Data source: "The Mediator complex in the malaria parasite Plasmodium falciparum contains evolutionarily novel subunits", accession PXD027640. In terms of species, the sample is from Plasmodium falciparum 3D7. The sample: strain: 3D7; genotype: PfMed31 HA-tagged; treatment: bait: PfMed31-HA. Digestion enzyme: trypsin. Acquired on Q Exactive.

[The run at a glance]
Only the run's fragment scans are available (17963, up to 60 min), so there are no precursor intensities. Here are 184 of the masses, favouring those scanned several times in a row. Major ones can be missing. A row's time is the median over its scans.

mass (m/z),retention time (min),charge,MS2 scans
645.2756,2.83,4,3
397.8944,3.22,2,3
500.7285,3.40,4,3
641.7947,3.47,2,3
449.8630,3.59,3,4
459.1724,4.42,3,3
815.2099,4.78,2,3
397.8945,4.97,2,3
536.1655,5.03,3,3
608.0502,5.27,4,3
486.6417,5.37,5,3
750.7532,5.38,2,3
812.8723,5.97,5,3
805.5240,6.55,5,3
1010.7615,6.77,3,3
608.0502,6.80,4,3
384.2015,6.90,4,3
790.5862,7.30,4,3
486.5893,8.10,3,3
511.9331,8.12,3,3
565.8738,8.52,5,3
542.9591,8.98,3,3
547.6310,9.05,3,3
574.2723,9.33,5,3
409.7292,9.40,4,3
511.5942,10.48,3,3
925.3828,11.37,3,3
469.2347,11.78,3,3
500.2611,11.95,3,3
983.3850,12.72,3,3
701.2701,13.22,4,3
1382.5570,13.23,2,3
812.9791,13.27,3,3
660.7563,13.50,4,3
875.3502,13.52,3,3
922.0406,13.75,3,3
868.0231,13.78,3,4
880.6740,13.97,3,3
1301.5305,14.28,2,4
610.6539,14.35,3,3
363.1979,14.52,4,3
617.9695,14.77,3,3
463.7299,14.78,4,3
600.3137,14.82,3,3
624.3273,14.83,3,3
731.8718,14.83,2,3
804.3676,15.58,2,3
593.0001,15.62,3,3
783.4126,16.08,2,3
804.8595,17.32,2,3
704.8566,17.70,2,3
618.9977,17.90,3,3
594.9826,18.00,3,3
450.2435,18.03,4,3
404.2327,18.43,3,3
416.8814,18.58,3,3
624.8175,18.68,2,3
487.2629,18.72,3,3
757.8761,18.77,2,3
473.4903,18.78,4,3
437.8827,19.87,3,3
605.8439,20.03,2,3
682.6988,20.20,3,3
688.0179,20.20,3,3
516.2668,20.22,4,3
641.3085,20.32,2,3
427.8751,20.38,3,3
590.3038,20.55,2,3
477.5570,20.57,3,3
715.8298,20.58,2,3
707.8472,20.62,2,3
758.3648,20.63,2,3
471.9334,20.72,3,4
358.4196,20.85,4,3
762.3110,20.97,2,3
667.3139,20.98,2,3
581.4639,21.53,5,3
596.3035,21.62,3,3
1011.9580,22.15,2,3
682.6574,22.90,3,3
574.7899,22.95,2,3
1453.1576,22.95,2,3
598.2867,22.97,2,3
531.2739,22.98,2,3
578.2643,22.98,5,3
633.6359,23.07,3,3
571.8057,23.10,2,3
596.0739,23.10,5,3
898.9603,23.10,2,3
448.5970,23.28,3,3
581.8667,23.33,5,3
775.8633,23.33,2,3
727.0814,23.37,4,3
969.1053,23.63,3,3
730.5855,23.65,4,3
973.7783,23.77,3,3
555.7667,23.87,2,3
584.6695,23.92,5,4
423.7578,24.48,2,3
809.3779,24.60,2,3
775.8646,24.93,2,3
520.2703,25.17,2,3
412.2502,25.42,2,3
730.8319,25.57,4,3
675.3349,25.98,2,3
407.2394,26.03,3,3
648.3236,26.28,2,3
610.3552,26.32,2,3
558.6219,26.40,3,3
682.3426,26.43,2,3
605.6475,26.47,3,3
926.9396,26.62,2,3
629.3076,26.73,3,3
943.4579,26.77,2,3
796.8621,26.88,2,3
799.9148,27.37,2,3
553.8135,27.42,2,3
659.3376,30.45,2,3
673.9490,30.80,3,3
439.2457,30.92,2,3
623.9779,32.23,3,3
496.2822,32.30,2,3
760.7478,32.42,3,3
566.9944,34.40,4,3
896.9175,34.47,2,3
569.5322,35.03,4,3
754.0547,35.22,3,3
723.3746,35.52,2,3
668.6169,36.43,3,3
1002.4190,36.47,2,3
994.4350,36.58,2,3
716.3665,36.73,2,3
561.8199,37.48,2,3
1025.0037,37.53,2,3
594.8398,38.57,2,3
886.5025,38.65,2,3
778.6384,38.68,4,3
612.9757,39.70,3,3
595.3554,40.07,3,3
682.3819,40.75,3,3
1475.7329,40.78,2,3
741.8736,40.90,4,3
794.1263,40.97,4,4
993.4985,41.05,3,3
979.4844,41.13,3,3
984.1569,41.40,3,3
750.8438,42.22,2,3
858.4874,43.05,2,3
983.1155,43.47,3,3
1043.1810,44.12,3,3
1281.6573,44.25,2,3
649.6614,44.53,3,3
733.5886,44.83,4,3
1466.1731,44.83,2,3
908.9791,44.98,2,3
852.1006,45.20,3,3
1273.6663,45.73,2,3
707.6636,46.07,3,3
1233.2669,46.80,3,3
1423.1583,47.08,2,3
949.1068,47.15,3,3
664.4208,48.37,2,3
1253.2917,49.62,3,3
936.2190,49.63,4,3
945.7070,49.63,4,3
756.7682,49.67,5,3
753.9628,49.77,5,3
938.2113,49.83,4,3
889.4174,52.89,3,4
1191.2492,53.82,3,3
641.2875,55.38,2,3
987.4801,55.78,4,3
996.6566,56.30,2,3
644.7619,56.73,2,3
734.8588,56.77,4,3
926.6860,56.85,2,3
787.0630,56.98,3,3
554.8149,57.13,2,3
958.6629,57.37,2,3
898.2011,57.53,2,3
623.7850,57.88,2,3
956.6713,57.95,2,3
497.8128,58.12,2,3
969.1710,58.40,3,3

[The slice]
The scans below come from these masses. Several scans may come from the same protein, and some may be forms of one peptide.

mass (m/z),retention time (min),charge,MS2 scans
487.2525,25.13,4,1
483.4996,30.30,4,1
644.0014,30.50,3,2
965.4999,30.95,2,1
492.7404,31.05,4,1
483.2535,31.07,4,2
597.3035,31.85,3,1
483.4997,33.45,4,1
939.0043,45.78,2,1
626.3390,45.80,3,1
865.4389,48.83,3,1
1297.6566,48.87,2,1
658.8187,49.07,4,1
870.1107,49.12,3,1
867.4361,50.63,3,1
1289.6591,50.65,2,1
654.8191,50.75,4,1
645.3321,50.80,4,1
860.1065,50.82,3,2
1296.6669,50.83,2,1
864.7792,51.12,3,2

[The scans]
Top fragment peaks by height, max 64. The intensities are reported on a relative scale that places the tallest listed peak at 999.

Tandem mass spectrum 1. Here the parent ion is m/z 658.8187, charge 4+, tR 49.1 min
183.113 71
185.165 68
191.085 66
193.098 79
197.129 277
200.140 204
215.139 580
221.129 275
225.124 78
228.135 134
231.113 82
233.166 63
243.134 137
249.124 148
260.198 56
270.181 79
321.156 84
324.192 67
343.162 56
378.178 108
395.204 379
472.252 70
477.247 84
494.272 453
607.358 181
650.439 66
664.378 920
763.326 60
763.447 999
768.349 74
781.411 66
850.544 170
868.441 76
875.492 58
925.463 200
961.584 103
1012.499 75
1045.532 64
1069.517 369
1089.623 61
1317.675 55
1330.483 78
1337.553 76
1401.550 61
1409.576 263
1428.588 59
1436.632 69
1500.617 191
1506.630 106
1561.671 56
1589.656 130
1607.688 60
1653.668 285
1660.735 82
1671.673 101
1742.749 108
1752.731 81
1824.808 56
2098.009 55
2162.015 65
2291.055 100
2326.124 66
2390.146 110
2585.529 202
Peaks accounted for: 395.20 (y3); 494.27 (y4); 607.36 (y5); 664.38 (y6); 763.45 (y7); 961.58 (y9); 2162.02 (y19); 2291.06 (y20); 2390.15 (y21); 243.13 (b2); 1671.67 (b14); 321.16 (y2-NH3); 378.18 (y3-NH3); 477.25 (y4-NH3); 2098.01 (y19-CH4SO); 2326.12 (y21-CH4SO); 225.12 (b2-H2O); 324.19 (b3-H2O); 1409.58 (b12-H2O); 1506.63 (b13-H2O); 1607.69 (b14-CH4SO); 1653.67 (b14-H2O); 1752.73 (b15-H2O); 215.14 (a2); 270.18 (int(VGI))
Call: EIVEAC[Carbamidomethyl]TIIEC[Carbamidomethyl]APM[Oxidation]VVVGIVGYR with a calcium ion in place of two protons (+37.947 Da) (unlocalised) (0.35)
From: 60S ribosomal protein L3 (PF3D7_1027800, Q8IJC6), if the peptide is right

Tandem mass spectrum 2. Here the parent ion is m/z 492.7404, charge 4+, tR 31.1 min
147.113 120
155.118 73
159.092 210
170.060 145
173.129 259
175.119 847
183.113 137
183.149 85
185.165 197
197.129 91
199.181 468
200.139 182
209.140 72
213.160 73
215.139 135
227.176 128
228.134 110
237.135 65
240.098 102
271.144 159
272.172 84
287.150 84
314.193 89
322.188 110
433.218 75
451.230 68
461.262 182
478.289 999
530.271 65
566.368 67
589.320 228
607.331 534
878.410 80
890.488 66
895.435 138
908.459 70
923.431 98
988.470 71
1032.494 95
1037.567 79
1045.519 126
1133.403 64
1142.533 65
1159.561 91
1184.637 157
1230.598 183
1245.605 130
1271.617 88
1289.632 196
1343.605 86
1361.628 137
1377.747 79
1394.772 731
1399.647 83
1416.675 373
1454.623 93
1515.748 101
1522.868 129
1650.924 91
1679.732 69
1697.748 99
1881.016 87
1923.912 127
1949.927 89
Peaks accounted for: no ion series assigned
Call: none found

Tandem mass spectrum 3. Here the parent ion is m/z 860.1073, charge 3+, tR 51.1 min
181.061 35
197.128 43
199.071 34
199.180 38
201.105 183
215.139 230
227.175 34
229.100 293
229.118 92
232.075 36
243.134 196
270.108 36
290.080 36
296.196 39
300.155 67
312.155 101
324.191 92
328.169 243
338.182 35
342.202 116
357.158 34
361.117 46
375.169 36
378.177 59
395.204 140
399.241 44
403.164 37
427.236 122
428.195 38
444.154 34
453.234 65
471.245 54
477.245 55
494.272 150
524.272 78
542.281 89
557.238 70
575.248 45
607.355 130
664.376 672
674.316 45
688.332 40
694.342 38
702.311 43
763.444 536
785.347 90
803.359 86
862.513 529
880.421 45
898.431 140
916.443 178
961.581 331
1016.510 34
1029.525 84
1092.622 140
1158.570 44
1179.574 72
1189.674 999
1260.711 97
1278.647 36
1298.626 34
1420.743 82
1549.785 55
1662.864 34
Peaks accounted for: 338.18 (y2); 395.20 (y3); 494.27 (y4); 607.36 (y5); 664.38 (y6); 763.44 (y7); 862.51 (y8); 961.58 (y9); 1092.62 (y10); 1189.67 (y11); 1260.71 (y12); 1420.74 (y13); 1549.79 (y14); 1662.86 (y15); 243.13 (b2); 342.20 (b3); 471.25 (b4); 542.28 (b5); 702.31 (b6); 803.36 (b7); 916.44 (b8); 1029.53 (b9); 1158.57 (b10); 378.18 (y3-NH3); 477.25 (y4-NH3); 324.19 (b3-H2O); 453.23 (b4-H2O); 524.27 (b5-H2O); 785.35 (b7-H2O); 898.43 (b8-H2O); 215.14 (a2); 674.32 (a6); 199.18 (int(II-CO)); 201.11 (int(PM-CO)); 227.18 (int(II)); 229.10 (int(PM)); 229.12 (int(VE)); 232.08 (int(AC[Carbamidomethyl])); 290.08 (int(EC[Carbamidomethyl])); 300.16 (int(VEA)); 328.17 (int(PMV)); 357.16 (int(C[Carbamidomethyl]TI-H2O)); 361.12 (int(EAC[Carbamidomethyl])); 375.17 (int(C[Carbamidomethyl]TI)); 403.16 (int(IEC[Carbamidomethyl])); 427.24 (int(PMVV))
Call: EIVEAC[Carbamidomethyl]TIIEC[Carbamidomethyl]APMVVVGIVGYR (0.99)
From: 60S ribosomal protein L3 (PF3D7_1027800, Q8IJC6)

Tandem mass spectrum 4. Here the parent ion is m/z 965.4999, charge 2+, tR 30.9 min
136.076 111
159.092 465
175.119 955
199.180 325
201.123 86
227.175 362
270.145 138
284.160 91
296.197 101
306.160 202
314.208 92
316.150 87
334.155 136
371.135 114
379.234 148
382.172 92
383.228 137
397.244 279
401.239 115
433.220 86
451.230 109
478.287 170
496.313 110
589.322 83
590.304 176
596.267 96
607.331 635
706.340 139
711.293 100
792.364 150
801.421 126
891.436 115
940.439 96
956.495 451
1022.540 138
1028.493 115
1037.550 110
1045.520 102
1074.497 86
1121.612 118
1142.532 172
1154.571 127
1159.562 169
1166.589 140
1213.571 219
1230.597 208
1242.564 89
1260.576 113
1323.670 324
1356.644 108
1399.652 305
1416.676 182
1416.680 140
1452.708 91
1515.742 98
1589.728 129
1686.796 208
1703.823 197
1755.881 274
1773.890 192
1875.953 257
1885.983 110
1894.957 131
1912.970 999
Peaks accounted for: 175.12 (y1); 478.29 (y3); 607.33 (y4); 1045.52 (y8); 1159.56 (y9); 1230.60 (y10); 1416.68 (y11); 1515.74 (y12); 1703.82 (y14); 227.18 (b2); 314.21 (b3); 1022.54 (b9); 1121.61 (b10); 1323.67 (b12); 1452.71 (b13); 1755.88 (b15); 589.32 (y4-H2O); 590.30 (y4-NH3); 792.36 (y6-NH3); 891.44 (y7-NH3); 1028.49 (y8-NH3); 1142.53 (y9-NH3); 1213.57 (y10-NH3); 1399.65 (y11-NH3); 1686.80 (y14-NH3); 296.20 (b3-H2O); 397.24 (b4-H2O); 496.31 (b5-H2O); 199.18 (a2); 956.50 (parent-H2O²⁺); 201.12 (int(LS)); 401.24 (int(LSTV)); 433.22 (int(EFR)); 159.09 (imm. W)
Call: ILSTVWANHVSDEFRR (0.99)
From: 60S ribosomal protein L3 (PF3D7_1027800, Q8IJC6)

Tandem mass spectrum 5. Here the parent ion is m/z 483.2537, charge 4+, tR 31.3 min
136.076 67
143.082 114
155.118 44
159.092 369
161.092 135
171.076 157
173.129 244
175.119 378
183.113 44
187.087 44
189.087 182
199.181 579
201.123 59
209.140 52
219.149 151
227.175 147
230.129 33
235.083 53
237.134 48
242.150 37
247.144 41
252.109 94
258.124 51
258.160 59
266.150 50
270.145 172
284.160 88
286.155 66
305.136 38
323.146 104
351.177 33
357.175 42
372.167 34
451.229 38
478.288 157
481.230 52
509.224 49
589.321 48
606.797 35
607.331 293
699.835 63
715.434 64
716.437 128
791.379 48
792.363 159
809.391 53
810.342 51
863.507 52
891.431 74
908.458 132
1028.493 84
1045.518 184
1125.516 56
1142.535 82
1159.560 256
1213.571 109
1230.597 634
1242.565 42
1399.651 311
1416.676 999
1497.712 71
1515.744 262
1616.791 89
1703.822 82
The same neutral mass as scan 4, in a different charge state and at about the same time. Shared peaks include that scan's y3, y4, y8, y9, y10, y11, y12 and y14.
Peaks accounted for: 175.12 (y1); 478.29 (y3); 607.33 (y4); 809.39 (y6); 908.46 (y7); 1045.52 (y8); 1159.56 (y9); 1230.60 (y10); 1416.68 (y11); 1515.74 (y12); 1616.79 (y13); 1703.82 (y14); 227.18 (b2); 589.32 (y4-H2O); 791.38 (y6-H2O); 792.36 (y6-NH3); 891.43 (y7-NH3); 1028.49 (y8-NH3); 1142.54 (y9-NH3); 1213.57 (y10-NH3); 606.80 (y10-H2O²⁺); 1399.65 (y11-NH3); 699.84 (y11-H2O²⁺); 199.18 (a2); 161.09 (int(ST-CO)); 171.08 (int(ST-H2O)); 173.13 (int(LS-CO)); 183.11 (int(LS-H2O)); 189.09 (int(ST)); 201.12 (int(LS)); 209.14 (int(HV-CO)); 230.13 (int(WA-CO)); 237.13 (int(HV)); 252.11 (int(NH)); 258.12 (int(WA)); 258.16 (int(VW-CO)); 286.16 (int(VW)); 323.15 (int(ANH)); 351.18 (int(NHV)); 372.17 (int(WAN)); 509.22 (int(WANH)); 159.09 (imm. W)
Call: ILSTVWANHVSDEFRR (0.99)
From: 60S ribosomal protein L3 (PF3D7_1027800, Q8IJC6)

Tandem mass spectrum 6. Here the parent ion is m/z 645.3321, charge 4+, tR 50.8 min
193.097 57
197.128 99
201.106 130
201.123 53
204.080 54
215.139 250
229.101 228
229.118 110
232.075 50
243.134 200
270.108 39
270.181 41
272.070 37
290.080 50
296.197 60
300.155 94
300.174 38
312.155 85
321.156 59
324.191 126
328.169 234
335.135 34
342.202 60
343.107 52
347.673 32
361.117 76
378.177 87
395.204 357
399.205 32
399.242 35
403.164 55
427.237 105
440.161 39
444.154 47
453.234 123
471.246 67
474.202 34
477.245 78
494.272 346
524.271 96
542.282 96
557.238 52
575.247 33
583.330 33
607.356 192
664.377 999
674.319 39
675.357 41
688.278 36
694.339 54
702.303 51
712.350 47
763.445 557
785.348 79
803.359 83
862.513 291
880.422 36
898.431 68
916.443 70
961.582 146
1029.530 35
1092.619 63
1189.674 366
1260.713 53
The same neutral mass as scan 3, at another charge and at about the same time. Shared peaks include that scan's y5, y6, y7, y8, y9, y10, y11 and y12.
Peaks accounted for: 395.20 (y3); 494.27 (y4); 607.36 (y5); 664.38 (y6); 763.45 (y7); 862.51 (y8); 961.58 (y9); 1092.62 (y10); 1189.67 (y11); 1260.71 (y12); 243.13 (b2); 342.20 (b3); 471.25 (b4); 542.28 (b5); 803.36 (b7); 916.44 (b8); 1029.53 (b9); 321.16 (y2-NH3); 378.18 (y3-NH3); 477.25 (y4-NH3); 324.19 (b3-H2O); 453.23 (b4-H2O); 524.27 (b5-H2O); 785.35 (b7-H2O); 898.43 (b8-H2O); 215.14 (a2); 201.11 (int(PM-CO)); 201.12 (int(VE-CO)); 204.08 (int(AC[Carbamidomethyl]-CO)); 229.10 (int(PM)); 229.12 (int(VE)); 232.08 (int(AC[Carbamidomethyl])); 270.18 (int(VGI)); 272.07 (int(EC[Carbamidomethyl]-H2O)); 290.08 (int(EC[Carbamidomethyl])); 300.16 (int(VEA)); 328.17 (int(PMV)); 343.11 (int(EAC[Carbamidomethyl]-H2O)); 361.12 (int(EAC[Carbamidomethyl])); 399.21 (int(APMV)); 403.16 (int(IEC[Carbamidomethyl])); 427.24 (int(PMVV)); 474.20 (int(IEC[Carbamidomethyl]A)); 583.33 (int(PMVVVG))
Call: EIVEAC[Carbamidomethyl]TIIEC[Carbamidomethyl]APMVVVGIVGYR (0.99)
From: 60S ribosomal protein L3 (PF3D7_1027800, Q8IJC6)

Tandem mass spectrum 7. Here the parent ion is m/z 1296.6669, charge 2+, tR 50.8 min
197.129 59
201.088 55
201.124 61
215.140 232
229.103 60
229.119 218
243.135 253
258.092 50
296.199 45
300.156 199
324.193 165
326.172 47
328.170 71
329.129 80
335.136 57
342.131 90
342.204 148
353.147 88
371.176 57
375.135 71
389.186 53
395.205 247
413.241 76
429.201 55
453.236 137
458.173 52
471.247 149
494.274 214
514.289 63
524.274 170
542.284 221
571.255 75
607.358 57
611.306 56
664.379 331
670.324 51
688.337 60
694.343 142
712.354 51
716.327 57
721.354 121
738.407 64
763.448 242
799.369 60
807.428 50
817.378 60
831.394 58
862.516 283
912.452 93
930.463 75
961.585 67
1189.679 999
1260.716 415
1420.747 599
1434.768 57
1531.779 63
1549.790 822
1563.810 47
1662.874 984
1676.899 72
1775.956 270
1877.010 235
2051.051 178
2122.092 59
Relative to scan 3, this peptide measures about 14.02 Da heavier. Recurring here: scan 3's y7, y8, y9, y11, y12, y13, y14 and y15. Moved by the same mass: scan 3's b6 to 716.33, b7 to 817.38, b8 to 930.46.
Peaks accounted for: 395.21 (y3); 494.27 (y4); 607.36 (y5); 664.38 (y6); 763.45 (y7); 862.52 (y8); 961.59 (y9); 1189.68 (y11); 1260.72 (y12); 1420.75 (y13); 1549.79 (y14); 1662.87 (y15); 1775.96 (y16); 1877.01 (y17); 2051.05 (y18); 2122.09 (y19); 243.14 (b2); 342.20 (b3); 471.25 (b4); 542.28 (b5); 716.33 (b6); 817.38 (b7); 930.46 (b8); 1531.78 (y14-H2O); 324.19 (b3-H2O); 453.24 (b4-H2O); 524.27 (b5-H2O); 799.37 (b7-H2O); 912.45 (b8-H2O); 215.14 (a2); 514.29 (a5); 688.34 (a6); 201.09 (int(EA)); 201.12 (int(VE-CO)); 229.10 (int(PM)); 229.12 (int(VE)); 300.16 (int(VEA)); 328.17 (int(PMV)); 329.13 (int(C[Carbamidomethyl]AP)); 371.18 (int(C[Propionamide]TI-H2O)); 375.14 (int(EAC[Propionamide])); 389.19 (int(C[Propionamide]TI)); 413.24 (int(IVEA)); 458.17 (int(EC[Carbamidomethyl]AP))
Call: EIVEAC[Propionamide]TIIEC[Carbamidomethyl]APMVVVGIVGYR (0.90)
From: 60S ribosomal protein L3 (PF3D7_1027800, Q8IJC6)

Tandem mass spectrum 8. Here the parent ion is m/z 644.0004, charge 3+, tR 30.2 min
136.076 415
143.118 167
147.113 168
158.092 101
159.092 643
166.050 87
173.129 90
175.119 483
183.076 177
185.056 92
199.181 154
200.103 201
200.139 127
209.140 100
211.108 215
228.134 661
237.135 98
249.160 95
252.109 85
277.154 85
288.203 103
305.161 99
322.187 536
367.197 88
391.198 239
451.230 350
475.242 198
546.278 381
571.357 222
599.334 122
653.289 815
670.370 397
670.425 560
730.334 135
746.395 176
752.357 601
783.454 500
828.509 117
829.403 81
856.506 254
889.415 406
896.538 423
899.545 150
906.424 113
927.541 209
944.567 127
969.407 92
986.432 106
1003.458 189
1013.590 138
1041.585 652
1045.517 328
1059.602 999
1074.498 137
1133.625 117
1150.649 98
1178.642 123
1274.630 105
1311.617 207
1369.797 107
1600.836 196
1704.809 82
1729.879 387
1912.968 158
Peaks accounted for: 175.12 (y1); 322.19 (y2); 451.23 (y3); 653.29 (y5); 752.36 (y6); 889.42 (y7); 1003.46 (y8); 1074.50 (y9); 571.36 (b5); 670.43 (b6); 856.51 (b7); 927.54 (b8); 1041.59 (b9); 1178.64 (b10); 158.09 (y1-NH3); 305.16 (y2-NH3); 986.43 (y8-NH3); 828.51 (a7); 899.55 (a8); 1013.59 (a9); 1150.65 (a10); 209.14 (int(HV-CO)); 237.14 (int(HV)); 252.11 (int(NH)); 159.09 (imm. W)
Call: RILSTVWANHVSDEFR (0.99)
From: 60S ribosomal protein L3 (PF3D7_1027800, Q8IJC6)

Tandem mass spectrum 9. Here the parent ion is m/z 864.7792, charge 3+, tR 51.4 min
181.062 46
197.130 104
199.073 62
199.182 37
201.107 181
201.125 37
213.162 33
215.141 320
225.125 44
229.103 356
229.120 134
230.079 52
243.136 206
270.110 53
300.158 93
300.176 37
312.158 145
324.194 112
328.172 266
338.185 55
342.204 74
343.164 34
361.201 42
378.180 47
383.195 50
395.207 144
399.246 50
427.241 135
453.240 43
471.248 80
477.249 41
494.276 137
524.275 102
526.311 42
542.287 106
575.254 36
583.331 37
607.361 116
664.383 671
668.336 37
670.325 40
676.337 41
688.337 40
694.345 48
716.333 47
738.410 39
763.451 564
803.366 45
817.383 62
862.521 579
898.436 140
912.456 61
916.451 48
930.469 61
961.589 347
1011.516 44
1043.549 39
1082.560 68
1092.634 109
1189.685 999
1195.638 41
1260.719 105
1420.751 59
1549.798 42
Same neutral mass as scan 7, in a different charge state. Recurring here: that scan's y6, y7, y8, y9, y11, y12, y13 and y14.
Peaks accounted for: 338.19 (y2); 395.21 (y3); 494.28 (y4); 607.36 (y5); 664.38 (y6); 763.45 (y7); 862.52 (y8); 961.59 (y9); 1092.63 (y10); 1189.69 (y11); 1260.72 (y12); 1420.75 (y13); 1549.80 (y14); 243.14 (b2); 342.20 (b3); 471.25 (b4); 542.29 (b5); 716.33 (b6); 817.38 (b7); 930.47 (b8); 1043.55 (b9); 378.18 (y3-NH3); 477.25 (y4-NH3); 225.13 (b2-H2O); 324.19 (b3-H2O); 453.24 (b4-H2O); 524.28 (b5-H2O); 912.46 (b8-H2O); 215.14 (a2); 688.34 (a6); 201.11 (int(PM-CO)); 201.13 (int(VE-CO)); 213.16 (int(IV)); 229.10 (int(PM)); 229.12 (int(VE)); 300.16 (int(VEA)); 328.17 (int(PMV)); 427.24 (int(PMVV)); 526.31 (int(PMVVV)); 583.33 (int(PMVVVG))
Call: EIVEAC[Propionamide]TIIEC[Carbamidomethyl]APMVVVGIVGYR (0.90)
From: 60S ribosomal protein L3 (PF3D7_1027800, Q8IJC6)

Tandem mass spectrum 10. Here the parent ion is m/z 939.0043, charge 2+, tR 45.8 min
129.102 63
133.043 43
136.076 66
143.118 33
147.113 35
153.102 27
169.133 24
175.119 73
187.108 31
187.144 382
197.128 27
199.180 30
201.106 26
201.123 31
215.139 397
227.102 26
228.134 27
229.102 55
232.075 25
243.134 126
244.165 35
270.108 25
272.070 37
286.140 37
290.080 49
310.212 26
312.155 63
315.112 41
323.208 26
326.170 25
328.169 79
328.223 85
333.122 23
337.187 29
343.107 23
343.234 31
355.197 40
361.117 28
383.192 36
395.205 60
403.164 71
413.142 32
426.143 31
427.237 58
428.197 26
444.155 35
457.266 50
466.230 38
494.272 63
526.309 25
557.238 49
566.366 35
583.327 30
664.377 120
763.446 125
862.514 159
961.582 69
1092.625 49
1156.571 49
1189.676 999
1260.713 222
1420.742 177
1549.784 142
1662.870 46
Compared with scan 6, this peptide measures about 701.31 Da lighter. Shared peaks include that scan's y4, y6, y7, y8, y9, y10, y11 and y12. Moved by the same mass: that scan's b8 to 215.14 (b2 here), b9 to 328.22 (b3 here).
Peaks accounted for: 175.12 (y1); 395.21 (y3); 494.27 (y4); 664.38 (y6); 763.45 (y7); 862.51 (y8); 961.58 (y9); 1092.63 (y10); 1189.68 (y11); 1260.71 (y12); 1420.74 (y13); 1549.78 (y14); 1662.87 (y15); 215.14 (b2); 328.22 (b3); 457.27 (b4); 197.13 (b2-H2O); 310.21 (b3-H2O); 187.14 (a2); 201.11 (int(PM-CO)); 229.10 (int(PM)); 232.08 (int(C[Carbamidomethyl]A)); 243.13 (int(IE)); 272.07 (int(EC[Carbamidomethyl]-H2O)); 290.08 (int(EC[Carbamidomethyl])); 328.17 (int(PMV)); 343.11 (int(EC[Carbamidomethyl]A-H2O)); 361.12 (int(EC[Carbamidomethyl]A)); 403.16 (int(IEC[Carbamidomethyl])); 427.24 (int(PMVV)); 526.31 (int(PMVVV)); 583.33 (int(PMVVVG)); 133.04 (imm. C(cam)); 136.08 (imm. Y)
Call: TIIEC[Carbamidomethyl]APMVVVGIVGYR (0.99)
From: 60S ribosomal protein L3 (PF3D7_1027800, Q8IJC6)

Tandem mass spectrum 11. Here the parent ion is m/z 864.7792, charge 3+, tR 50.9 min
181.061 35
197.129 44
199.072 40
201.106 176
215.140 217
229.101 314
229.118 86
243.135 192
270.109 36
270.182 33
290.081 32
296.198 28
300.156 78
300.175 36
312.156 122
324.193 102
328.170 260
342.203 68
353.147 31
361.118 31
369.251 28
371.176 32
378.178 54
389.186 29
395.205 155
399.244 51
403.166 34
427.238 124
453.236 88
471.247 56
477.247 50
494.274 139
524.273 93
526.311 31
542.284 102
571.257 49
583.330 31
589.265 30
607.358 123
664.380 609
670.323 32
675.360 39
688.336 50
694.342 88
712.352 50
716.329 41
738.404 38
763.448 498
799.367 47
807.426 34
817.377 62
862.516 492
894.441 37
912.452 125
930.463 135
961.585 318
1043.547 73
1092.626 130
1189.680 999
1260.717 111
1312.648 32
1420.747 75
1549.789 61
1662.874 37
Same precursor as scan 9. The peaks in common include that scan's y7, y8, y9, y10, y11, y12, y13 and y14.
Peaks accounted for: 395.21 (y3); 494.27 (y4); 607.36 (y5); 664.38 (y6); 763.45 (y7); 862.52 (y8); 961.59 (y9); 1092.63 (y10); 1189.68 (y11); 1260.72 (y12); 1420.75 (y13); 1549.79 (y14); 1662.87 (y15); 243.14 (b2); 342.20 (b3); 471.25 (b4); 542.28 (b5); 716.33 (b6); 817.38 (b7); 930.46 (b8); 1043.55 (b9); 378.18 (y3-NH3); 477.25 (y4-NH3); 324.19 (b3-H2O); 453.24 (b4-H2O); 524.27 (b5-H2O); 799.37 (b7-H2O); 912.45 (b8-H2O); 215.14 (a2); 688.34 (a6); 201.11 (int(PM-CO)); 229.10 (int(PM)); 229.12 (int(VE)); 270.18 (int(VGI)); 290.08 (int(EC[Carbamidomethyl])); 300.16 (int(VEA)); 328.17 (int(PMV)); 361.12 (int(EC[Carbamidomethyl]A)); 369.25 (int(VVGI)); 371.18 (int(C[Propionamide]TI-H2O)); 389.19 (int(C[Propionamide]TI)); 403.17 (int(IEC[Carbamidomethyl])); 427.24 (int(PMVV)); 526.31 (int(PMVVV)); 583.33 (int(PMVVVG))
Call: EIVEAC[Propionamide]TIIEC[Carbamidomethyl]APMVVVGIVGYR (0.90)
From: 60S ribosomal protein L3 (PF3D7_1027800, Q8IJC6)

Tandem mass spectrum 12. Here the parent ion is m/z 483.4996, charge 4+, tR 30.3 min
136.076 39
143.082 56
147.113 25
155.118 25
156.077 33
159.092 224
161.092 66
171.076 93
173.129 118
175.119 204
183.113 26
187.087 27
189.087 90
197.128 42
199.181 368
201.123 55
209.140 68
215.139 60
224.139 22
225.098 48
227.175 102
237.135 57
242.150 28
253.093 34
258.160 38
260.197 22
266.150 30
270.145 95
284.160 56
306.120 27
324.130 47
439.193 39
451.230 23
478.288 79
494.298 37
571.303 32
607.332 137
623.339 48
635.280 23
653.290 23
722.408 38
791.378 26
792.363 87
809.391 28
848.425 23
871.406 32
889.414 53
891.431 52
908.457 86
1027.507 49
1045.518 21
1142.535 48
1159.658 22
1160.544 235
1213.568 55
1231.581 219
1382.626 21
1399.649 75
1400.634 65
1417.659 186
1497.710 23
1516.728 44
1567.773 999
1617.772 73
Compared with scan 5, the neutral mass is about 0.98 Da heavier. Shared peaks include scan 5's b2, y1, y3, y4, y6, y7 and y8. Moved by the same mass: that scan's y9 to 1160.54, y10 to 1231.58, y11 to 1417.66, y12 to 1516.73, y13 to 1617.77.
Peaks accounted for: 175.12 (y1); 478.29 (y3); 607.33 (y4); 809.39 (y6); 908.46 (y7); 1045.52 (y8); 1160.54 (y9); 1231.58 (y10); 1417.66 (y11); 1516.73 (y12); 1617.77 (y13); 227.18 (b2); 791.38 (y6-H2O); 792.36 (y6-NH3); 891.43 (y7-NH3); 1027.51 (y8-H2O); 1142.54 (y9-H2O); 1213.57 (y10-H2O); 1399.65 (y11-H2O); 1400.63 (y11-NH3); 199.18 (a2); 161.09 (int(ST-CO)); 171.08 (int(ST-H2O)); 173.13 (int(LS-CO)); 183.11 (int(LS-H2O)); 189.09 (int(ST)); 201.12 (int(LS)); 209.14 (int(HV-CO)); 225.10 (int(N[Deamidated]H-CO)); 237.14 (int(HV)); 253.09 (int(N[Deamidated]H)); 324.13 (int(AN[Deamidated]H)); 439.19 (int(N[Deamidated]HVS)); 159.09 (imm. W)
Call: ILSTVWAN[Deamidated]HVSDEFRR (0.98)
From: 60S ribosomal protein L3 (PF3D7_1027800, Q8IJC6)

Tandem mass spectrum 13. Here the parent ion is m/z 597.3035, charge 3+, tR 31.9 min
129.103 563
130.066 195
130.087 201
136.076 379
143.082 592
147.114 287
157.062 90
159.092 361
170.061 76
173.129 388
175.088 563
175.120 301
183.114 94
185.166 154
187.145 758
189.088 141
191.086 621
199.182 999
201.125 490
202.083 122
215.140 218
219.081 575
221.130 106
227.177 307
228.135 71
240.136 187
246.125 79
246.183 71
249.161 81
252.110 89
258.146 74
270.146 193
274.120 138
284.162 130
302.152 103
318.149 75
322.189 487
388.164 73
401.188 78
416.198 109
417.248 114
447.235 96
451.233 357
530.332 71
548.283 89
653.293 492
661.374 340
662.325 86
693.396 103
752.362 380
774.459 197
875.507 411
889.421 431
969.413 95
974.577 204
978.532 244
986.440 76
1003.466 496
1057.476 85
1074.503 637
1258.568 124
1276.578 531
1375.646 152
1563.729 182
Against scan 8, this peptide measures about 140.09 Da lighter. Shared peaks include that scan's y1, y2, y3, y5, y6, y7, y8 and y9.
Peaks accounted for: 175.12 (y1); 322.19 (y2); 451.23 (y3); 653.29 (y5); 752.36 (y6); 889.42 (y7); 1003.47 (y8); 1074.50 (y9); 1276.58 (y10); 1375.65 (y11); 1563.73 (y13); 227.18 (b2); 986.44 (y8-NH3); 1057.48 (y9-NH3); 1258.57 (y10-H2O); 199.18 (a2); 388.16 (int(W[Oxidation]AN)); 159.09 (imm. W)
Call: ILSTVW[Oxidation]ANHVSDEFR (0.90)
From: 60S ribosomal protein L3 (PF3D7_1027800, Q8IJC6)

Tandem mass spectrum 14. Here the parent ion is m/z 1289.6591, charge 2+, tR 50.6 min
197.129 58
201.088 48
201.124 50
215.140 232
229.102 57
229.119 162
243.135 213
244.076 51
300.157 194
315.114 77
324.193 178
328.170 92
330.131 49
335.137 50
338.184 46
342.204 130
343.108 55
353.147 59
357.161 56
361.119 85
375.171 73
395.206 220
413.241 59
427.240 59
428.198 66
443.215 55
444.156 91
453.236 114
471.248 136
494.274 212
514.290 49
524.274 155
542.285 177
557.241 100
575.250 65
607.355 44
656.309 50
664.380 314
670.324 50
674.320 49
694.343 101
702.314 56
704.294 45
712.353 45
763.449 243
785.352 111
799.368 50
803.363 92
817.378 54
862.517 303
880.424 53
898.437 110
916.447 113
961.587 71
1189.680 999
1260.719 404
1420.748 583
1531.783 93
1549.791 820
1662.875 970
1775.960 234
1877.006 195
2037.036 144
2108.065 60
Same neutral mass as scan 3, in a different charge state and at about the same time. The peaks in common include that scan's y7, y8, y9, y11, y12, y13, y14 and y15.
Peaks accounted for: 338.18 (y2); 395.21 (y3); 494.27 (y4); 607.36 (y5); 664.38 (y6); 763.45 (y7); 862.52 (y8); 961.59 (y9); 1189.68 (y11); 1260.72 (y12); 1420.75 (y13); 1549.79 (y14); 1662.88 (y15); 1775.96 (y16); 1877.01 (y17); 2037.04 (y18); 2108.07 (y19); 243.14 (b2); 342.20 (b3); 471.25 (b4); 542.29 (b5); 702.31 (b6); 803.36 (b7); 916.45 (b8); 1531.78 (y14-H2O); 324.19 (b3-H2O); 453.24 (b4-H2O); 524.27 (b5-H2O); 785.35 (b7-H2O); 898.44 (b8-H2O); 215.14 (a2); 514.29 (a5); 674.32 (a6); 201.09 (int(EA)); 201.12 (int(VE-CO)); 229.10 (int(PM)); 229.12 (int(VE)); 300.16 (int(VEA)); 328.17 (int(PMV)); 343.11 (int(EAC[Carbamidomethyl]-H2O)); 357.16 (int(C[Carbamidomethyl]TI-H2O)); 361.12 (int(EAC[Carbamidomethyl])); 375.17 (int(C[Carbamidomethyl]TI)); 413.24 (int(IVEA)); 427.24 (int(PMVV))
Call: EIVEAC[Carbamidomethyl]TIIEC[Carbamidomethyl]APMVVVGIVGYR (0.99)
From: 60S ribosomal protein L3 (PF3D7_1027800, Q8IJC6)

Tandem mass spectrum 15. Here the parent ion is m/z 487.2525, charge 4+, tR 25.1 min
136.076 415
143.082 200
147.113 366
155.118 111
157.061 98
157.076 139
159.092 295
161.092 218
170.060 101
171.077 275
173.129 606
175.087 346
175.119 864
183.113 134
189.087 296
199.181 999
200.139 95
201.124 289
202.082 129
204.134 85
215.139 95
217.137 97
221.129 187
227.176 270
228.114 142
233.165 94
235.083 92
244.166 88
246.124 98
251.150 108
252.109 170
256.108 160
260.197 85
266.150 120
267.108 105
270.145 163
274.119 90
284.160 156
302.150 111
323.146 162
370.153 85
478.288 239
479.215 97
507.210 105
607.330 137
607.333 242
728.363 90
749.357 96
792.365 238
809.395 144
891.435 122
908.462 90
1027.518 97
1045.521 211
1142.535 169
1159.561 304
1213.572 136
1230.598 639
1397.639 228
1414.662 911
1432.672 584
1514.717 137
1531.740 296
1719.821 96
Against scan 5, this peptide measures about 16.00 Da heavier. The peaks in common include scan 5's y1, y3, y4, y6, y7, y8, y9 and y10. Moved by the same mass: scan 5's y11 to 1432.67, y12 to 1531.74, y14 to 1719.82.
Peaks accounted for: 175.12 (y1); 478.29 (y3); 607.33 (y4); 809.40 (y6); 908.46 (y7); 1045.52 (y8); 1159.56 (y9); 1230.60 (y10); 1432.67 (y11); 1531.74 (y12); 1719.82 (y14); 227.18 (b2); 792.37 (y6-NH3); 891.44 (y7-NH3); 1142.54 (y9-NH3); 1213.57 (y10-NH3); 1414.66 (y11-H2O); 1514.72 (y12-NH3); 199.18 (a2); 161.09 (int(ST-CO)); 171.08 (int(ST-H2O)); 173.13 (int(LS-CO)); 183.11 (int(LS-H2O)); 189.09 (int(ST)); 201.12 (int(LS)); 246.12 (int(W[Oxidation]A-CO)); 252.11 (int(NH)); 274.12 (int(W[Oxidation]A)); 302.15 (int(VW[Oxidation])); 323.15 (int(ANH)); 159.09 (imm. W)
Call: ILSTVW[Oxidation]ANHVSDEFRR (0.90)
From: 60S ribosomal protein L3 (PF3D7_1027800, Q8IJC6)

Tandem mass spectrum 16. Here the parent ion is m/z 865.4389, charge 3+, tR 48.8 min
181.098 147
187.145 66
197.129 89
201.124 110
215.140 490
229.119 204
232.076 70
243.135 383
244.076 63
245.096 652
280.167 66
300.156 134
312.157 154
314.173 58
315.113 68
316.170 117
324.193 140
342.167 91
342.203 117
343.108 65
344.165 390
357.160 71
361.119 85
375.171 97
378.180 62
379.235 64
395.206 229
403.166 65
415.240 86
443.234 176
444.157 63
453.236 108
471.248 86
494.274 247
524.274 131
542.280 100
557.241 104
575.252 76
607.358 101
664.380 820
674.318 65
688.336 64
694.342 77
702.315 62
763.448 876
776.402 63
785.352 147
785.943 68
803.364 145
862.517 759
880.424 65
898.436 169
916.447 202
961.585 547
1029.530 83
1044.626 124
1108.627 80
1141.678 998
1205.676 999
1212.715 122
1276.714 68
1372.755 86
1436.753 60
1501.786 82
Relative to scan 14, this peptide measures about 15.99 Da heavier. The peaks in common include that scan's b8, y3, y4, y5, y6, y7, y8 and y9. Moved by the same mass: that scan's y11 to 1205.68, y12 to 1276.71, y13 to 1436.75.
Peaks accounted for: 395.21 (y3); 494.27 (y4); 607.36 (y5); 664.38 (y6); 763.45 (y7); 862.52 (y8); 961.59 (y9); 1108.63 (y10); 1205.68 (y11); 1276.71 (y12); 1436.75 (y13); 243.14 (b2); 342.20 (b3); 471.25 (b4); 542.28 (b5); 702.32 (b6); 803.36 (b7); 916.45 (b8); 1029.53 (b9); 378.18 (y3-NH3); 1044.63 (y10-CH4SO); 1141.68 (y11-CH4SO); 1212.72 (y12-CH4SO); 1372.76 (y13-CH4SO); 1501.79 (y14-CH4SO); 324.19 (b3-H2O); 453.24 (b4-H2O); 524.27 (b5-H2O); 785.35 (b7-H2O); 898.44 (b8-H2O); 215.14 (a2); 674.32 (a6); 201.12 (int(VE-CO)); 229.12 (int(VE)); 232.08 (int(AC[Carbamidomethyl])); 245.10 (int(PM[Oxidation])); 300.16 (int(VEA)); 343.11 (int(EAC[Carbamidomethyl]-H2O)); 344.17 (int(PM[Oxidation]V)); 357.16 (int(C[Carbamidomethyl]TI-H2O)); 361.12 (int(EAC[Carbamidomethyl])); 375.17 (int(C[Carbamidomethyl]TI)); 403.17 (int(IEC[Carbamidomethyl])); 443.23 (int(PM[Oxidation]VV))
Call: EIVEAC[Carbamidomethyl]TIIEC[Carbamidomethyl]APM[Oxidation]VVVGIVGYR (0.99)
From: 60S ribosomal protein L3 (PF3D7_1027800, Q8IJC6)

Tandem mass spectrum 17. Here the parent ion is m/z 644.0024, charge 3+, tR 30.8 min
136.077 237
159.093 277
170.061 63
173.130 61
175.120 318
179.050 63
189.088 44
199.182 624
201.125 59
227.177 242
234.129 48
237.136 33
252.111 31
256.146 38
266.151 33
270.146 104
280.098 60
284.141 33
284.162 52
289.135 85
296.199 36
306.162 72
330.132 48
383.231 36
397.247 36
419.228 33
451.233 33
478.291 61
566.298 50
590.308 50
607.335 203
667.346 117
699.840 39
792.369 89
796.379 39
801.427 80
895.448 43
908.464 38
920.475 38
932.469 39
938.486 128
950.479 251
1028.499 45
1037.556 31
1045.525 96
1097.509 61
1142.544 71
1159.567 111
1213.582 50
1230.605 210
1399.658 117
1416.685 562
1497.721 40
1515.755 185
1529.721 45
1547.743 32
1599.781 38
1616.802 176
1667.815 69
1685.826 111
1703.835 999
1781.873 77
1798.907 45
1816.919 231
The same neutral mass as scan 4, in a different charge state and at about the same time. Shared peaks include scan 4's y3, y4, y8, y9, y10, y11, y12 and y14.
Peaks accounted for: 175.12 (y1); 478.29 (y3); 607.34 (y4); 908.46 (y7); 1045.53 (y8); 1159.57 (y9); 1230.61 (y10); 1416.69 (y11); 1515.76 (y12); 1616.80 (y13); 1703.84 (y14); 1816.92 (y15); 227.18 (b2); 1599.78 (b14); 590.31 (y4-NH3); 792.37 (y6-NH3); 1028.50 (y8-NH3); 1142.54 (y9-NH3); 1213.58 (y10-NH3); 1399.66 (y11-NH3); 699.84 (y11-H2O²⁺); 1685.83 (y14-H2O); 1798.91 (y15-H2O); 296.20 (b3-H2O); 397.25 (b4-H2O); 199.18 (a2); 173.13 (int(LS-CO)); 189.09 (int(ST)); 201.13 (int(LS)); 237.14 (int(HV)); 252.11 (int(NH)); 159.09 (imm. W)
Call: ILSTVWANHVSDEFRR (0.99)
From: 60S ribosomal protein L3 (PF3D7_1027800, Q8IJC6)
Likely interfering peptide: SSYPWTFGGGTK, charge 2, m/z 644.30; its peaks: 419.23 (y5); 566.30 (y6); 667.35 (y7); 950.48 (y9)

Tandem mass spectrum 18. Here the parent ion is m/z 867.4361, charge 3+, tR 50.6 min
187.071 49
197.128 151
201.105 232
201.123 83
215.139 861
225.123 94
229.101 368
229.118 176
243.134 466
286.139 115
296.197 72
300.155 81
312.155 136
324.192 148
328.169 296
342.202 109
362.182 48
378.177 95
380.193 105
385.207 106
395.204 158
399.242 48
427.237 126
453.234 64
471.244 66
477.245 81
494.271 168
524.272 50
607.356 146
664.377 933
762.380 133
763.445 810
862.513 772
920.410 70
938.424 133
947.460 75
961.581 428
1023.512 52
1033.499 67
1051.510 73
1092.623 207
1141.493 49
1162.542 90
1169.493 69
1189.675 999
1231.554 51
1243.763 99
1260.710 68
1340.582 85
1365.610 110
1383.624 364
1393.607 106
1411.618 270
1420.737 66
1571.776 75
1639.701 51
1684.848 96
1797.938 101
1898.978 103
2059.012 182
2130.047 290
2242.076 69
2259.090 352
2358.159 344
Relative to scan 14, the neutral mass is about 21.98 Da heavier. The peaks in common include that scan's y5, y6, y7, y8, y9, y11, y12 and y13. Moved by the same mass: scan 14's y14 to 1571.78, y15 to 1684.85, y16 to 1797.94, y17 to 1898.98, y18 to 2059.01.
Peaks accounted for: 395.20 (y3); 494.27 (y4); 607.36 (y5); 664.38 (y6); 763.45 (y7); 862.51 (y8); 961.58 (y9); 1092.62 (y10); 1189.68 (y11); 1260.71 (y12); 1420.74 (y13); 1571.78 (y14); 1684.85 (y15); 1797.94 (y16); 1898.98 (y17); 2059.01 (y18); 2130.05 (y19); 2259.09 (y20); 2358.16 (y21); 243.13 (b2); 342.20 (b3); 471.24 (b4); 1340.58 (b11); 1411.62 (b12); 1639.70 (b14); 378.18 (y3-NH3); 477.25 (y4-NH3); 2242.08 (y20-NH3); 225.12 (b2-H2O); 324.19 (b3-H2O); 453.23 (b4-H2O); 524.27 (b5-H2O); 1162.54 (b10-H2O); 1393.61 (b12-H2O); 215.14 (a2); 1383.62 (a12); 201.11 (int(PM-CO)); 201.12 (int(VE-CO)); 229.10 (int(PM)); 229.12 (int(VE)); 300.16 (int(VEA)); 328.17 (int(PMV)); 427.24 (int(PMVV))
Call: EIVEAC[Carbamidomethyl]TIIEC[Carbamidomethyl]APMVVVGIVGYR + a sodium ion in place of a proton (+21.982 Da) (site open) (0.90)
From: 60S ribosomal protein L3 (PF3D7_1027800, Q8IJC6)

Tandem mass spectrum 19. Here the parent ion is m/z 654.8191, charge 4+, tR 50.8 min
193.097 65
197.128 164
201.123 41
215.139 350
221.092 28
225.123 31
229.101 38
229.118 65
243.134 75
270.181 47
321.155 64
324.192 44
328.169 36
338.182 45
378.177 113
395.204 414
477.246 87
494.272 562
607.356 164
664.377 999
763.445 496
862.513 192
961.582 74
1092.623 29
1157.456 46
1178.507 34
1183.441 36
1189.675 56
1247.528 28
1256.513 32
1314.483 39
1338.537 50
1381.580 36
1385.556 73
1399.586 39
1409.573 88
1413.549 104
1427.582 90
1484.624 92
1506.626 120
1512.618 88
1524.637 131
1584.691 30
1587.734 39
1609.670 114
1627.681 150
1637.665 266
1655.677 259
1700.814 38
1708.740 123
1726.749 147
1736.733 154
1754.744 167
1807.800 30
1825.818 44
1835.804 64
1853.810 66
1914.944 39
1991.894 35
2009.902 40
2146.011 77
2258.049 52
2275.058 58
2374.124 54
Against scan 14, this peptide measures about 37.94 Da heavier. The peaks in common include that scan's y3, y4, y5, y6, y7, y8, y9 and y11. Shifted by that mass: that scan's y14 to 1587.73, y15 to 1700.81, y17 to 1914.94, y19 to 2146.01.
Peaks accounted for: 338.18 (y2); 395.20 (y3); 494.27 (y4); 607.36 (y5); 664.38 (y6); 763.45 (y7); 862.51 (y8); 961.58 (y9); 1092.62 (y10); 1189.68 (y11); 1587.73 (y14); 1700.81 (y15); 1914.94 (y17); 2146.01 (y19); 2275.06 (y20); 2374.12 (y21); 243.13 (b2); 1427.58 (b12); 1524.64 (b13); 1655.68 (b14); 1754.74 (b15); 1853.81 (b16); 2009.90 (b18); 321.16 (y2-NH3); 378.18 (y3-NH3); 477.25 (y4-NH3); 2258.05 (y20-NH3); 225.12 (b2-H2O); 324.19 (b3-H2O); 1178.51 (b10-H2O); 1338.54 (b11-H2O); 1409.57 (b12-H2O); 1506.63 (b13-H2O); 1637.67 (b14-H2O); 1736.73 (b15-H2O); 1835.80 (b16-H2O); 1991.89 (b18-H2O); 215.14 (a2); 1399.59 (a12); 1627.68 (a14); 1726.75 (a15); 1825.82 (a16); 193.10 (int(GY-CO)); 201.12 (int(VE-CO)); 221.09 (int(GY)); 229.10 (int(PM)); 229.12 (int(VE)); 270.18 (int(VGI)); 328.17 (int(PMV))
Call: EIVEAC[Carbamidomethyl]TIIEC[Carbamidomethyl]APMVVVGIVGYR and a calcium ion in place of two protons (+37.947 Da), position not fixed by the fragments (0.90)
From: 60S ribosomal protein L3 (PF3D7_1027800, Q8IJC6)

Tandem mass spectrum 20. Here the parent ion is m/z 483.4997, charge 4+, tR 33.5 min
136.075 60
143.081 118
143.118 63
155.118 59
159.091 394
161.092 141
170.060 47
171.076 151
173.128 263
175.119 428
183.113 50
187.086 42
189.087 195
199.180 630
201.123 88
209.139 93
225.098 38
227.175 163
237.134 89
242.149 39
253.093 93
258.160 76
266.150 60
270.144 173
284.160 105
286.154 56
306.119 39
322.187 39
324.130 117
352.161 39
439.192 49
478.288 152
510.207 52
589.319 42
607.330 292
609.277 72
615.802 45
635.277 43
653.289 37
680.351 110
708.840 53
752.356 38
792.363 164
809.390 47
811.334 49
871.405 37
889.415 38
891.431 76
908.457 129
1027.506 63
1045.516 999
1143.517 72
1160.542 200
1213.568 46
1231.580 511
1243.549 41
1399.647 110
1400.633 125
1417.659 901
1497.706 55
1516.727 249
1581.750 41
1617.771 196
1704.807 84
The same precursor as scan 12, but 3 min later. Shared peaks include scan 12's y6, y7, y8, y9, y10, y11, y12 and y13.
Peaks accounted for: 175.12 (y1); 478.29 (y3); 607.33 (y4); 809.39 (y6); 908.46 (y7); 1045.52 (y8); 1160.54 (y9); 1231.58 (y10); 1417.66 (y11); 1516.73 (y12); 1617.77 (y13); 1704.81 (y14); 227.18 (b2); 589.32 (y4-H2O); 792.36 (y6-NH3); 891.43 (y7-NH3); 1027.51 (y8-H2O); 1143.52 (y9-NH3); 1213.57 (y10-H2O); 1399.65 (y11-H2O); 1400.63 (y11-NH3); 199.18 (a2); 161.09 (int(ST-CO)); 171.08 (int(ST-H2O)); 173.13 (int(LS-CO)); 183.11 (int(LS-H2O)); 189.09 (int(ST)); 201.12 (int(LS)); 209.14 (int(HV-CO)); 225.10 (int(N[Deamidated]H-CO)); 237.13 (int(HV)); 253.09 (int(N[Deamidated]H)); 258.16 (int(VW-CO)); 286.15 (int(VW)); 324.13 (int(AN[Deamidated]H)); 352.16 (int(N[Deamidated]HV)); 439.19 (int(N[Deamidated]HVS)); 510.21 (int(WAN[Deamidated]H)); 159.09 (imm. W)
Call: ILSTVWAN[Deamidated]HVSDEFRR (0.99)
From: 60S ribosomal protein L3 (PF3D7_1027800, Q8IJC6)

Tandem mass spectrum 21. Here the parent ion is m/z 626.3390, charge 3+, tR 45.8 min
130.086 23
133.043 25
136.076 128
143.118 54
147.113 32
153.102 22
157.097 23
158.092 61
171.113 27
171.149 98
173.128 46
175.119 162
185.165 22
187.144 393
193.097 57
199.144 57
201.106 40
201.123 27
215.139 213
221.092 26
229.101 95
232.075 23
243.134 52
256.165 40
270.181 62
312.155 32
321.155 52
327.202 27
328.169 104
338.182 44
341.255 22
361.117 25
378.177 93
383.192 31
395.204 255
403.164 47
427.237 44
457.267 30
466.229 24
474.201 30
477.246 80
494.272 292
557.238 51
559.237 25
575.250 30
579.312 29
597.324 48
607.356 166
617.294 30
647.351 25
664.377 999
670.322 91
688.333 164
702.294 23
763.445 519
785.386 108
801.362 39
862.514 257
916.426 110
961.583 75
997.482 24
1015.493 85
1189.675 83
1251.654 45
The same neutral mass as scan 10, at another charge and at about the same time. Shared peaks include scan 10's y1, y3, y4, y6, y7, y8, y9 and y11.
Peaks accounted for: 175.12 (y1); 338.18 (y2); 395.20 (y3); 494.27 (y4); 607.36 (y5); 664.38 (y6); 763.45 (y7); 862.51 (y8); 961.58 (y9); 1189.68 (y11); 215.14 (b2); 457.27 (b4); 617.29 (b5); 688.33 (b6); 785.39 (b7); 916.43 (b8); 1015.49 (b9); 158.09 (y1-NH3); 321.16 (y2-NH3); 378.18 (y3-NH3); 477.25 (y4-NH3); 647.35 (y6-NH3); 670.32 (b6-H2O); 997.48 (b9-H2O); 187.14 (a2); 143.12 (int(GI-CO)); 157.10 (int(VG)); 171.11 (int(GI)); 171.15 (int(VV-CO)); 193.10 (int(GY-CO)); 199.14 (int(VV)); 201.11 (int(PM-CO)); 221.09 (int(GY)); 229.10 (int(PM)); 232.08 (int(C[Carbamidomethyl]A)); 243.13 (int(IE)); 256.17 (int(VVG)); 270.18 (int(VGI)); 327.20 (int(GIVG)); 328.17 (int(PMV)); 361.12 (int(EC[Carbamidomethyl]A)); 403.16 (int(IEC[Carbamidomethyl])); 427.24 (int(PMVV)); 474.20 (int(IEC[Carbamidomethyl]A)); 133.04 (imm. C(cam)); 136.08 (imm. Y)
Call: TIIEC[Carbamidomethyl]APMVVVGIVGYR (0.99)
From: 60S ribosomal protein L3 (PF3D7_1027800, Q8IJC6)

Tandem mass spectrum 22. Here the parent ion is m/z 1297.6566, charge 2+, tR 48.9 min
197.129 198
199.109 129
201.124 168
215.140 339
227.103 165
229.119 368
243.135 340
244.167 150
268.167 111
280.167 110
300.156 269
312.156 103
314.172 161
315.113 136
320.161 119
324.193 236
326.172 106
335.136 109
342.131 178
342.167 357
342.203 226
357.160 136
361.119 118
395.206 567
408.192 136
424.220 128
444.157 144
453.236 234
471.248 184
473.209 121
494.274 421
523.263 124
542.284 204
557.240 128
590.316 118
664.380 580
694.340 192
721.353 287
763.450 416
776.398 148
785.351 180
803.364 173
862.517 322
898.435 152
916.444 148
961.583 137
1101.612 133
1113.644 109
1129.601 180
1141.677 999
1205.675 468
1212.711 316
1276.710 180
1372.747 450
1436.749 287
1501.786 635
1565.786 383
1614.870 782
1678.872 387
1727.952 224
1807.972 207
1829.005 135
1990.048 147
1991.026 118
Same neutral mass as scan 16, at another charge and at about the same time. Recurring here: that scan's y4, y6, y7, y8, y9, y11, y12 and y13.
Peaks accounted for: 395.21 (y3); 494.27 (y4); 664.38 (y6); 763.45 (y7); 862.52 (y8); 961.58 (y9); 1205.68 (y11); 1276.71 (y12); 1436.75 (y13); 1565.79 (y14); 1678.87 (y15); 243.14 (b2); 342.20 (b3); 471.25 (b4); 542.28 (b5); 803.36 (b7); 916.44 (b8); 1141.68 (y11-CH4SO); 1212.71 (y12-CH4SO); 1372.75 (y13-CH4SO); 1501.79 (y14-CH4SO); 1614.87 (y15-CH4SO); 1727.95 (y16-CH4SO); 1829.01 (y17-CH4SO); 324.19 (b3-H2O); 453.24 (b4-H2O); 785.35 (b7-H2O); 898.44 (b8-H2O); 215.14 (a2); 201.12 (int(VE-CO)); 229.12 (int(VE)); 300.16 (int(VEA)); 320.16 (int(VGY)); 361.12 (int(EAC[Carbamidomethyl]))
Call: EIVEAC[Carbamidomethyl]TIIEC[Carbamidomethyl]APM[Oxidation]VVVGIVGYR (0.99)
From: 60S ribosomal protein L3 (PF3D7_1027800, Q8IJC6)

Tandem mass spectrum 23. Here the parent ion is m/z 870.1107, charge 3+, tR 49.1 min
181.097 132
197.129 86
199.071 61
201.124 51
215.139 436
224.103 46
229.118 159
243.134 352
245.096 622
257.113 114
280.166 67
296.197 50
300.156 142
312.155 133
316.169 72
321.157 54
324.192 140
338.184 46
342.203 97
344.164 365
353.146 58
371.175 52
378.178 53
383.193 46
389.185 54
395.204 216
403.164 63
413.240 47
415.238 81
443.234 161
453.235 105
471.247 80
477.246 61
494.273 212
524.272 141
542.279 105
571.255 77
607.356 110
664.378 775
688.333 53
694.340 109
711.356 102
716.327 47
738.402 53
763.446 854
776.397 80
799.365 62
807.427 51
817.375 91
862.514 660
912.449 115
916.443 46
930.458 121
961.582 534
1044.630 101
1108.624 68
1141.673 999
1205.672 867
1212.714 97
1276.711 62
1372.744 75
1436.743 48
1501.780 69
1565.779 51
Against scan 22, the neutral mass is about 14.01 Da heavier. The peaks in common include that scan's y6, y7, y8, y9, y11, y12, y13 and y14. Shifted by that mass: scan 22's b7 to 817.38, b8 to 930.46.
Peaks accounted for: 338.18 (y2); 395.20 (y3); 494.27 (y4); 607.36 (y5); 664.38 (y6); 763.45 (y7); 862.51 (y8); 961.58 (y9); 1108.62 (y10); 1205.67 (y11); 1276.71 (y12); 1436.74 (y13); 1565.78 (y14); 243.13 (b2); 342.20 (b3); 471.25 (b4); 542.28 (b5); 716.33 (b6); 817.38 (b7); 930.46 (b8); 321.16 (y2-NH3); 378.18 (y3-NH3); 477.25 (y4-NH3); 1141.67 (y11-CH4SO); 1212.71 (y12-CH4SO); 1372.74 (y13-CH4SO); 1501.78 (y14-CH4SO); 324.19 (b3-H2O); 453.24 (b4-H2O); 524.27 (b5-H2O); 799.37 (b7-H2O); 912.45 (b8-H2O); 215.14 (a2); 688.33 (a6); 201.12 (int(VE-CO)); 229.12 (int(VE)); 245.10 (int(PM[Oxidation])); 300.16 (int(VEA)); 344.16 (int(PM[Oxidation]V)); 371.18 (int(C[Propionamide]TI-H2O)); 389.19 (int(C[Propionamide]TI)); 403.16 (int(IEC[Carbamidomethyl])); 413.24 (int(IVEA)); 443.23 (int(PM[Oxidation]VV))
Call: EIVEAC[Propionamide]TIIEC[Carbamidomethyl]APM[Oxidation]VVVGIVGYR (0.85)
From: 60S ribosomal protein L3 (PF3D7_1027800, Q8IJC6)

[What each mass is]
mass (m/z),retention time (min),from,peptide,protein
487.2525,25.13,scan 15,ILSTVW[Oxidation]ANHVSDEFRR,60S ribosomal protein L3 (Q8IJC6)
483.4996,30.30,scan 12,ILSTVWAN[Deamidated]HVSDEFRR,60S ribosomal protein L3 (Q8IJC6)
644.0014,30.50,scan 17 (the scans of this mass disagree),ILSTVWANHVSDEFRR,60S ribosomal protein L3 (Q8IJC6)
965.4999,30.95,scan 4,ILSTVWANHVSDEFRR,60S ribosomal protein L3 (Q8IJC6)
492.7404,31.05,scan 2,unlabelled,-
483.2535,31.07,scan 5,ILSTVWANHVSDEFRR,60S ribosomal protein L3 (Q8IJC6)
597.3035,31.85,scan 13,ILSTVW[Oxidation]ANHVSDEFR,60S ribosomal protein L3 (Q8IJC6)
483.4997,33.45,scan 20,ILSTVWAN[Deamidated]HVSDEFRR,60S ribosomal protein L3 (Q8IJC6)
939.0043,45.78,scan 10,TIIEC[Carbamidomethyl]APMVVVGIVGYR,60S ribosomal protein L3 (Q8IJC6)
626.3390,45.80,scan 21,TIIEC[Carbamidomethyl]APMVVVGIVGYR,60S ribosomal protein L3 (Q8IJC6)
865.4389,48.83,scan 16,EIVEAC[Carbamidomethyl]TIIEC[Carbamidomethyl]APM[Oxidation]VVVGIVGYR,60S ribosomal protein L3 (Q8IJC6)
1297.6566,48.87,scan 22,EIVEAC[Carbamidomethyl]TIIEC[Carbamidomethyl]APM[Oxidation]VVVGIVGYR,60S ribosomal protein L3 (Q8IJC6)
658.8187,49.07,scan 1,EIVEAC[Carbamidomethyl]TIIEC[Carbamidomethyl]APM[Oxidation]VVVGIVGYR with a calcium ion in place of two protons (+37.947 Da) (unlocalised) (only a guess),"60S ribosomal protein L3 (Q8IJC6), if the peptide is right"
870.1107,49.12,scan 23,EIVEAC[Propionamide]TIIEC[Carbamidomethyl]APM[Oxidation]VVVGIVGYR,60S ribosomal protein L3 (Q8IJC6)
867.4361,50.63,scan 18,EIVEAC[Carbamidomethyl]TIIEC[Carbamidomethyl]APMVVVGIVGYR with a sodium ion in place of a proton (+21.982 Da); the site is not settled,60S ribosomal protein L3 (Q8IJC6)
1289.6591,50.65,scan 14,EIVEAC[Carbamidomethyl]TIIEC[Carbamidomethyl]APMVVVGIVGYR,60S ribosomal protein L3 (Q8IJC6)
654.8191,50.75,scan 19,"EIVEAC[Carbamidomethyl]TIIEC[Carbamidomethyl]APMVVVGIVGYR plus a calcium ion in place of two protons (+37.947 Da), site not determined",60S ribosomal protein L3 (Q8IJC6)
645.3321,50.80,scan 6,EIVEAC[Carbamidomethyl]TIIEC[Carbamidomethyl]APMVVVGIVGYR,60S ribosomal protein L3 (Q8IJC6)
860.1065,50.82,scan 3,EIVEAC[Carbamidomethyl]TIIEC[Carbamidomethyl]APMVVVGIVGYR,60S ribosomal protein L3 (Q8IJC6)
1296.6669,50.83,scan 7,EIVEAC[Propionamide]TIIEC[Carbamidomethyl]APMVVVGIVGYR,60S ribosomal protein L3 (Q8IJC6)
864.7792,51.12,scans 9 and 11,EIVEAC[Propionamide]TIIEC[Carbamidomethyl]APMVVVGIVGYR,60S ribosomal protein L3 (Q8IJC6)

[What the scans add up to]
- Scans 3, 4, 5, 6, 7, 8, 9, 10, 11, 12, 13, 14, 15, 16, 17, 18, 19, 20, 21, 22 and 23: 5 peptides of 60S ribosomal protein L3 (PF3D7_1027800, Q8IJC6). These scans cover residues 71-93 and 100-116 of its 386 residues. Scan 1 may belong here too.